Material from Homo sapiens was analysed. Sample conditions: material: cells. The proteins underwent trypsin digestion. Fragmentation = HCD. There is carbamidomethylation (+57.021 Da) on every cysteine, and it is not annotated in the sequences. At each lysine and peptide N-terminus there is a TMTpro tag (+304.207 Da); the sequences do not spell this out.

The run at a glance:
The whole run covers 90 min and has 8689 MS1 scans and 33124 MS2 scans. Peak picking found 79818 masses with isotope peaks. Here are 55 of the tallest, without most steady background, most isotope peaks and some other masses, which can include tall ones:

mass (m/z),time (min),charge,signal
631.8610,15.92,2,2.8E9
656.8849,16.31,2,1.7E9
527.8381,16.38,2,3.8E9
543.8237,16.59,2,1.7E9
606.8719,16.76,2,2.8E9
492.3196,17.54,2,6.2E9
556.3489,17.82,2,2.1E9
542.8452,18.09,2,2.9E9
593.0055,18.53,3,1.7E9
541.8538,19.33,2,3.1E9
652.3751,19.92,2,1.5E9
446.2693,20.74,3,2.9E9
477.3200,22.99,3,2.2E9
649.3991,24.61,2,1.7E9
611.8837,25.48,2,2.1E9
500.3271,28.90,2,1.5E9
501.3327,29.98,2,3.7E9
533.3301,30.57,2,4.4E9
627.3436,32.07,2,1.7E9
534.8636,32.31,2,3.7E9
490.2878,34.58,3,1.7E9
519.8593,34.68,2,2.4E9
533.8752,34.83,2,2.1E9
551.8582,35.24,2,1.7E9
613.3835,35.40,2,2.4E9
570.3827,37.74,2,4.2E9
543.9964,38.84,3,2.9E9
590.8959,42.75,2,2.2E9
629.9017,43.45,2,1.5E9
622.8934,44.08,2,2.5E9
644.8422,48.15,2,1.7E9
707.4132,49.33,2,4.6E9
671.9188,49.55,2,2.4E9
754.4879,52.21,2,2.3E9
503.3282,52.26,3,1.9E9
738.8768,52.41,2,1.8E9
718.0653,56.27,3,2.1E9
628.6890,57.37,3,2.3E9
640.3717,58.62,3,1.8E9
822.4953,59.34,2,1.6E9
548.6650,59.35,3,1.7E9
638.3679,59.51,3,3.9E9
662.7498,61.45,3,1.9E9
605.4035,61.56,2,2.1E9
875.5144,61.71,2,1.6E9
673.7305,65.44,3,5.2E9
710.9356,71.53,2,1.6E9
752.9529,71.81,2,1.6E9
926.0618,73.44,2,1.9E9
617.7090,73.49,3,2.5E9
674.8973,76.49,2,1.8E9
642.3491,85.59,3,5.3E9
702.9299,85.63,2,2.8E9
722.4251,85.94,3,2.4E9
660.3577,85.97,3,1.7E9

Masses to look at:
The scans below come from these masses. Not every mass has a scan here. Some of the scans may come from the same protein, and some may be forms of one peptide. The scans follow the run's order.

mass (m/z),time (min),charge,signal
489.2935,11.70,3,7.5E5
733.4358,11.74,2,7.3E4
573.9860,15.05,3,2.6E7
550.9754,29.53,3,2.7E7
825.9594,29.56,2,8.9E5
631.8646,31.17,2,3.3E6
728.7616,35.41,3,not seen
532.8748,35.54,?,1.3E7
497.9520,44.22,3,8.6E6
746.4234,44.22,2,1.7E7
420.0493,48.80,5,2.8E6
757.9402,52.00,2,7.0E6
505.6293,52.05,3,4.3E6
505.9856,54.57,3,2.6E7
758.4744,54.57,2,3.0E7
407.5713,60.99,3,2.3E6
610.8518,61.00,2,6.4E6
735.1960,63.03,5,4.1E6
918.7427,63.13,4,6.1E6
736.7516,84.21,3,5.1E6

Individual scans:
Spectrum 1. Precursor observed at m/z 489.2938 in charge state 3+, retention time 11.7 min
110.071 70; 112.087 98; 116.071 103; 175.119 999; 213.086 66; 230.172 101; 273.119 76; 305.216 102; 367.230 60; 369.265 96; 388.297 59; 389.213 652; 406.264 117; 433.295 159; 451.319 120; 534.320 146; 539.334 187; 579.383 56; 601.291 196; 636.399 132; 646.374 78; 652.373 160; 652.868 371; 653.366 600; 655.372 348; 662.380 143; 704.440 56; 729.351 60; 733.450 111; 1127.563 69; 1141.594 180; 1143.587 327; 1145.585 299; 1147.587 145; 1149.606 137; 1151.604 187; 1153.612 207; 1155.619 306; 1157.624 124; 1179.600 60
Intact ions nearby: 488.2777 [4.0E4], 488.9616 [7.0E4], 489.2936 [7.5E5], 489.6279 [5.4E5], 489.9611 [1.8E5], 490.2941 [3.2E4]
Best match: KQPDVDR
Confidence: 95%
Competing matches: none
Marked peaks: 112.09 (Imm-R-NH3), 175.12 (y1), 273.12 (y2-NH3), 305.22 (tag ion), 369.27 (b1 2+), 389.21 (y3), 433.30 (b2 2+), 539.33 (b4 2+), 601.29 (y5), 646.37 (b6 2+), 729.35 (y6)

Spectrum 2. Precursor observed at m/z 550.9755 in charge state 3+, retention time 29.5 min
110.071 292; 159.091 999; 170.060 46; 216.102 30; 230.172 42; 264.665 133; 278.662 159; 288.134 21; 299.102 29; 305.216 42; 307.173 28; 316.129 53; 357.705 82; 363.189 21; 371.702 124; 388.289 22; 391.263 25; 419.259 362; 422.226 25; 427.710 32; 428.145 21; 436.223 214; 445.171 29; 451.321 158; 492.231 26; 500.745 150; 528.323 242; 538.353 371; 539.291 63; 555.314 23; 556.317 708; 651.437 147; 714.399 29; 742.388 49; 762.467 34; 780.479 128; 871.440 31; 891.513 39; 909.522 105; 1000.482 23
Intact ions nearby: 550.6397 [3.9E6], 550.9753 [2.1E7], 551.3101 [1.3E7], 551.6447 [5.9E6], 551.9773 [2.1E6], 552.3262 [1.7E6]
Best match: NHWEELSK
Confidence: 99%
Competing matches: none
Marked peaks: 110.07 (Imm-H), 159.09 (Imm-W), 278.66 (b2 2+), 288.13 (internal WE-CO), 305.22 (tag ion), 316.13 (internal WE), 363.19 (b3-NH3 2+), 371.70 (b3 2+), 391.26 (a1), 419.26 (b1), 427.71 (b4-NH3 2+), 436.22 (b4 2+), 445.17 (internal WEE), 451.32 (y1), 492.23 (b5-NH3 2+), 500.75 (b5 2+), 528.32 (a2), 538.35 (y2), 539.29 (b2-NH3), 556.32 (b2), 651.44 (y3), 714.40 (a3), 762.47 (y4-H2O), 780.48 (y4), 871.44 (b4), 891.51 (y5-H2O), 909.52 (y5), 1000.48 (b5)

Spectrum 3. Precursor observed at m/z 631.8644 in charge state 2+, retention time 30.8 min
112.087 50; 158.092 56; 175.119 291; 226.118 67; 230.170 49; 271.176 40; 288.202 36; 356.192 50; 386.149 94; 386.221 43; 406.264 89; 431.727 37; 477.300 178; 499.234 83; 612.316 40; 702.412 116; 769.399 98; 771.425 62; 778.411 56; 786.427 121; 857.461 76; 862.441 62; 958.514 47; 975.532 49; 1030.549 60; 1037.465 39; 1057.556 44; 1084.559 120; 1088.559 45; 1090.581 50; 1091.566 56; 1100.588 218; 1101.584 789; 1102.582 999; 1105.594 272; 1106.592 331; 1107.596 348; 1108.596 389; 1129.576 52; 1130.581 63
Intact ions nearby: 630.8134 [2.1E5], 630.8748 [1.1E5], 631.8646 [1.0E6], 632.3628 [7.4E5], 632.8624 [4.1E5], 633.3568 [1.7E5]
Best match: TAPQCLLR
Confidence: 99%
Competing matches: none
Marked peaks: 112.09 (Imm-R-NH3), 158.09 (y1-NH3), 175.12 (y1), 271.18 (y2-NH3), 288.20 (y2), 386.15 (internal PQC), 406.26 (b1), 477.30 (b2), 499.23 (internal PQCL), 612.32 (internal PQCLL), 702.41 (b4), 769.40 (y6-NH3), 786.43 (y6), 857.46 (y7), 862.44 (b5), 975.53 (b6)

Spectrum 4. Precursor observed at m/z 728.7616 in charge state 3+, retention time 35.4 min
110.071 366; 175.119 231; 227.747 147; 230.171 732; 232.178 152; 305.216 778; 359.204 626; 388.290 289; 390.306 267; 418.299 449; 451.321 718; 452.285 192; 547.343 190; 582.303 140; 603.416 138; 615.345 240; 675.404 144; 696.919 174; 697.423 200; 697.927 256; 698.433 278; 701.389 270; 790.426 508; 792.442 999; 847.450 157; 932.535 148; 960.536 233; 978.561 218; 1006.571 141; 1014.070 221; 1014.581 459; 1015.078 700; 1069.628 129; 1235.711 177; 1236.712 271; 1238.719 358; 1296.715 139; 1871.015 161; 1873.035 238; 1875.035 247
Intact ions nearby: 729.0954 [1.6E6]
Best match: IEQDGIKPEDK
Confidence: 99%
Competing matches: none
Marked peaks: 305.22 (tag ion), 390.31 (a1), 418.30 (b1), 451.32 (y1), 547.34 (b2), 603.42 (internal GIK), 675.40 (b3), 696.92 (b7 2+), 697.42 (b7 2+ isotope), 697.93 (y7 2+), 698.43 (y7 2+ isotope), 790.43 (b4), 792.44 (y4), 847.45 (b5), 932.54 (a6), 960.54 (b6)

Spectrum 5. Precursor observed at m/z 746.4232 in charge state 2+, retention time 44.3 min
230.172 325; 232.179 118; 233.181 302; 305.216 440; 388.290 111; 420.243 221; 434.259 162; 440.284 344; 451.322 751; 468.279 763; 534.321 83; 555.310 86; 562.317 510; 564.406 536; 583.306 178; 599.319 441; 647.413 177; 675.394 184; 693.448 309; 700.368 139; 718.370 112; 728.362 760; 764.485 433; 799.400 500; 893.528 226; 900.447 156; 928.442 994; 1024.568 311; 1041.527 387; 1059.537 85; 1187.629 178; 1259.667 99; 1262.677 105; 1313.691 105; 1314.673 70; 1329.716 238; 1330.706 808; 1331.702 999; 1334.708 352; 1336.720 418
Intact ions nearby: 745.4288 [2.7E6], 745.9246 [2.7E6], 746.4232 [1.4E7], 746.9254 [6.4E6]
Best match: YMEAELK
Confidence: 99%
Competing matches: none
Marked peaks: 305.22 (tag ion), 440.28 (a1), 451.32 (y1), 468.28 (b1), 564.41 (y2), 599.32 (b2), 693.45 (y3), 700.37 (a3), 728.36 (b3), 764.49 (y4), 799.40 (b4), 893.53 (y5), 900.45 (a5), 928.44 (b5), 1024.57 (y6), 1041.53 (b6)

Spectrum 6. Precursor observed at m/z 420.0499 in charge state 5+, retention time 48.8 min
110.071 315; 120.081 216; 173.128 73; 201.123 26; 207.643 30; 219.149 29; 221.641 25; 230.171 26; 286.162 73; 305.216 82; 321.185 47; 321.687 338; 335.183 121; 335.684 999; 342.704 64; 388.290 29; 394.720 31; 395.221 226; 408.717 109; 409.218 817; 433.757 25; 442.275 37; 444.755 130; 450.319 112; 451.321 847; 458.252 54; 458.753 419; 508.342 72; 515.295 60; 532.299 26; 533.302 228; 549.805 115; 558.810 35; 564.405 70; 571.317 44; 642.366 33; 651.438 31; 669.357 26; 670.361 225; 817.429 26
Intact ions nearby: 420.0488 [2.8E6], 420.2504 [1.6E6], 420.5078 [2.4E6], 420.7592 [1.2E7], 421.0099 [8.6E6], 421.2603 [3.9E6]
Best match: unassigned

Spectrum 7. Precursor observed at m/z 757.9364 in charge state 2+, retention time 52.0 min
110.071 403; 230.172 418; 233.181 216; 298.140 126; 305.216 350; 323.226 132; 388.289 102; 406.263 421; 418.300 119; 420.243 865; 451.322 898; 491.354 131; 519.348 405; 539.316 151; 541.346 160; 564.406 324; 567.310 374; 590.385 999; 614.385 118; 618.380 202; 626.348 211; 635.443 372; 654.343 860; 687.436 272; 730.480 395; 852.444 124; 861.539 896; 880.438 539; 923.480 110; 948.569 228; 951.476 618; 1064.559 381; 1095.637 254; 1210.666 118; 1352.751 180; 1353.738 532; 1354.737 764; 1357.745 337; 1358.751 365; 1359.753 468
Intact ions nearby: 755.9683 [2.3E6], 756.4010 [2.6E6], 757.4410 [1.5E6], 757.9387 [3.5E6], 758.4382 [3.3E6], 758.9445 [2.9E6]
Best match: DFSPEALK
Confidence: 90%
Competing matches: none
Marked peaks: 298.14 (internal PEA), 305.22 (tag ion), 420.24 (b1), 451.32 (y1), 539.32 (a2), 564.41 (y2), 567.31 (b2), 626.35 (a3), 635.44 (y3), 654.34 (b3), 852.44 (a5), 861.54 (y5), 880.44 (b5), 923.48 (a6), 948.57 (y6), 951.48 (b6), 1064.56 (b7), 1095.64 (y7)

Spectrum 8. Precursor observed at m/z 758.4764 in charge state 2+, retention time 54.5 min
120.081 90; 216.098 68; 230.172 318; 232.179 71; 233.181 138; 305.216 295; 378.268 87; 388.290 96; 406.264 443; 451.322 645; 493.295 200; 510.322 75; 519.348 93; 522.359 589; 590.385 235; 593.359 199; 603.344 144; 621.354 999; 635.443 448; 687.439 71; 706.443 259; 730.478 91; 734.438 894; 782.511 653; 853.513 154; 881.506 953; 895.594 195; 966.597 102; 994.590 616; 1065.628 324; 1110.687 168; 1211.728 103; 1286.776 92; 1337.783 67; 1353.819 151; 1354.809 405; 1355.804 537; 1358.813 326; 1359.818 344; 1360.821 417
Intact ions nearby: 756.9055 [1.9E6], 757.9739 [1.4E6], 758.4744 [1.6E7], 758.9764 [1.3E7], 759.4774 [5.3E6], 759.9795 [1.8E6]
Best match: TSQIFLAK
Confidence: 99%
Competing matches: none
Marked peaks: 120.08 (Imm-F), 216.10 (internal SQ), 305.22 (tag ion), 378.27 (a1), 406.26 (b1), 451.32 (y1), 493.30 (b2), 522.36 (y2), 593.36 (a3), 603.34 (b3-H2O), 621.35 (b3), 635.44 (y3), 706.44 (a4), 734.44 (b4), 782.51 (y4), 853.51 (a5), 881.51 (b5), 895.59 (y5), 966.60 (a6), 994.59 (b6), 1065.63 (b7), 1110.69 (y7)

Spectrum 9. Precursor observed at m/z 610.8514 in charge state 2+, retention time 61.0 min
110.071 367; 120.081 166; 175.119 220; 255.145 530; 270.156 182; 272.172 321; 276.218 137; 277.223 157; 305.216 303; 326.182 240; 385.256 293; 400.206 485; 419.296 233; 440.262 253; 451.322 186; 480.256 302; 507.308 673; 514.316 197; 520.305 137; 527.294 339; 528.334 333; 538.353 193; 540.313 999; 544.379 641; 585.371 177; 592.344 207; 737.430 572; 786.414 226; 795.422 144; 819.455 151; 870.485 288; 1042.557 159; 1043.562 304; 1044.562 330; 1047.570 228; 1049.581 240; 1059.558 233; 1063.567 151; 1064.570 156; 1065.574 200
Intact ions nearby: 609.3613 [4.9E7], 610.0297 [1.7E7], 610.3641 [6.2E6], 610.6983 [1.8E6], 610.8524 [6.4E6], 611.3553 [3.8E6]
Best match: SLM(ox)PSIPR
Confidence: 90%
Competing matches: none
Marked peaks: 175.12 (y1), 255.15 (y2-NH3), 272.17 (y2), 305.22 (tag ion), 385.26 (y3)

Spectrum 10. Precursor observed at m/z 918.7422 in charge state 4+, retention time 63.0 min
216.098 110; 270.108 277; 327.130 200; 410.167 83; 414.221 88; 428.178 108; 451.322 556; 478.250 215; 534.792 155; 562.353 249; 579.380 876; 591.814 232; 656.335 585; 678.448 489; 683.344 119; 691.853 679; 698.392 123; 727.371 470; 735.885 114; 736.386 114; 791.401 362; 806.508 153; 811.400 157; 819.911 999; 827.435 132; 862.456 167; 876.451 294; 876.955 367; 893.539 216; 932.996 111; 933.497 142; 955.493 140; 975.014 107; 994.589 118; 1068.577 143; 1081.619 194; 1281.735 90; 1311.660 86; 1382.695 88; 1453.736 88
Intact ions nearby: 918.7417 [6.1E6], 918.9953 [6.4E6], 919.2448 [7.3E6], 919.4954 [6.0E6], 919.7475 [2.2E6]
Best match: QQHEQLNEAAQGILTGPGDVSLSTSQVQK
Confidence: 99%
Competing matches: none
Marked peaks: 216.10 (internal SQ), 270.11 (internal PGD), 327.13 (internal GPGD), 414.22 (b4 2+), 451.32 (y1), 478.25 (b5 2+), 534.79 (b6 2+), 562.35 (y2-NH3), 579.38 (y2), 591.81 (b7 2+), 656.34 (b8 2+), 678.45 (y3), 683.34 (b9-NH3 2+), 691.85 (b9 2+), 698.39 (b3), 727.37 (b10 2+), 791.40 (b11 2+), 806.51 (y4), 811.40 (b12-NH3 2+), 819.91 (b12 2+), 827.44 (b4), 876.45 (b13 2+), 876.96 (b13 2+ isotope), 893.54 (y5), 933.00 (b14 2+), 933.50 (b14 2+ isotope), 955.49 (b5), 975.01 (b15-NH3 2+), 994.59 (y6), 1068.58 (b6), 1081.62 (y7), 1281.74 (y9), 1311.66 (b8), 1382.70 (b9), 1453.74 (b10)

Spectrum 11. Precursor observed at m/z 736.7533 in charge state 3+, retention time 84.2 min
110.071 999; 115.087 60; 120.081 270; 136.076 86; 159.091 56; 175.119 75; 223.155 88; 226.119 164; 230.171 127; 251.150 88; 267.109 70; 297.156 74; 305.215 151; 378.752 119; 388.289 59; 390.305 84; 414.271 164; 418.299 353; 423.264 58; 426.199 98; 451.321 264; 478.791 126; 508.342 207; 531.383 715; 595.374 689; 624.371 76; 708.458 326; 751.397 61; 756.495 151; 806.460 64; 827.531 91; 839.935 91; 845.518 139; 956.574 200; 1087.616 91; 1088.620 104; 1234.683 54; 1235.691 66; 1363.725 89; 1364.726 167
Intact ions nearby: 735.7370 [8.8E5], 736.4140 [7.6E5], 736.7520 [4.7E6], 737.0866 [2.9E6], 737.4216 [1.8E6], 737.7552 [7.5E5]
Best match: LLPQAEMFEHLSGK
Confidence: 99%
Competing matches: none
Marked peaks: 110.07 (Imm-H), 120.08 (Imm-F), 223.16 (internal HL-CO), 226.12 (internal PQ), 251.15 (internal HL), 267.11 (internal EH), 297.16 (internal PQA), 305.22 (tag ion), 390.31 (a1), 418.30 (b1), 423.26 (y5 2+), 426.20 (internal PQAE), 451.32 (y1), 508.34 (y2), 531.38 (b2), 595.37 (y3), 708.46 (y4), 756.50 (b4), 827.53 (b5), 845.52 (y5), 956.57 (b6), 1087.62 (b7), 1088.62 (b7 isotope), 1234.68 (b8), 1235.69 (b8 isotope), 1363.73 (b9)

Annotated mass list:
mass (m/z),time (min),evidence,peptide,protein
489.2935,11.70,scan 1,KQPDVDR,MACF1
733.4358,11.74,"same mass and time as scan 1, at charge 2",KQPDVDR,MACF1
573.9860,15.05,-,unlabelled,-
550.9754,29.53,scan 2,NHWEELSK,MACF1
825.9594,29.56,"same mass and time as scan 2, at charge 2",NHWEELSK,MACF1
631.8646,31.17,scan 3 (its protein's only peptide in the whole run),TAPQCLLR,UBE2Z (rests on one peptide)
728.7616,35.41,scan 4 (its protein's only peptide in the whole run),IEQDGIKPEDK,GAP43 (rests on one peptide)
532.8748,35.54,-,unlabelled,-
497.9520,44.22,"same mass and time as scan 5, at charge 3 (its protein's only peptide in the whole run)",YMEAELK,PSMC3IP (rests on one peptide)
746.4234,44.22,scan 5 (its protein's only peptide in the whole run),YMEAELK,PSMC3IP (rests on one peptide)
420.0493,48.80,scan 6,unlabelled,-
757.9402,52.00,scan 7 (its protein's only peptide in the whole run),DFSPEALK,EIF3H (rests on one peptide)
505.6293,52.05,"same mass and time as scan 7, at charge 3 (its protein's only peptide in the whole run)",DFSPEALK,EIF3H (rests on one peptide)
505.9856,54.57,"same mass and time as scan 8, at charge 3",TSQIFLAK,MACF1
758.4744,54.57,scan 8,TSQIFLAK,MACF1
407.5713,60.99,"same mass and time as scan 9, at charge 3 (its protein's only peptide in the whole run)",SLM(ox)PSIPR,ULK2 (rests on one peptide)
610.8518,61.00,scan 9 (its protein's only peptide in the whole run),SLM(ox)PSIPR,ULK2 (rests on one peptide)
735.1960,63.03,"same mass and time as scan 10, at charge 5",QQHEQLNEAAQGILTGPGDVSLSTSQVQK,MACF1
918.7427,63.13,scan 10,QQHEQLNEAAQGILTGPGDVSLSTSQVQK,MACF1
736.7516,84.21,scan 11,LLPQAEMFEHLSGK,MACF1

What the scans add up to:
- Scans 1, 2, 8, 10 and 11: 5 peptides of Microtubule-actin cross-linking factor 1, isoforms 1/2/3/4/5 (MACF1, Q9UPN3). These scans cover residues 1487-1494, 4219-4232, 4632-4660, 4887-4894 and 6933-6939 of its 7388 residues.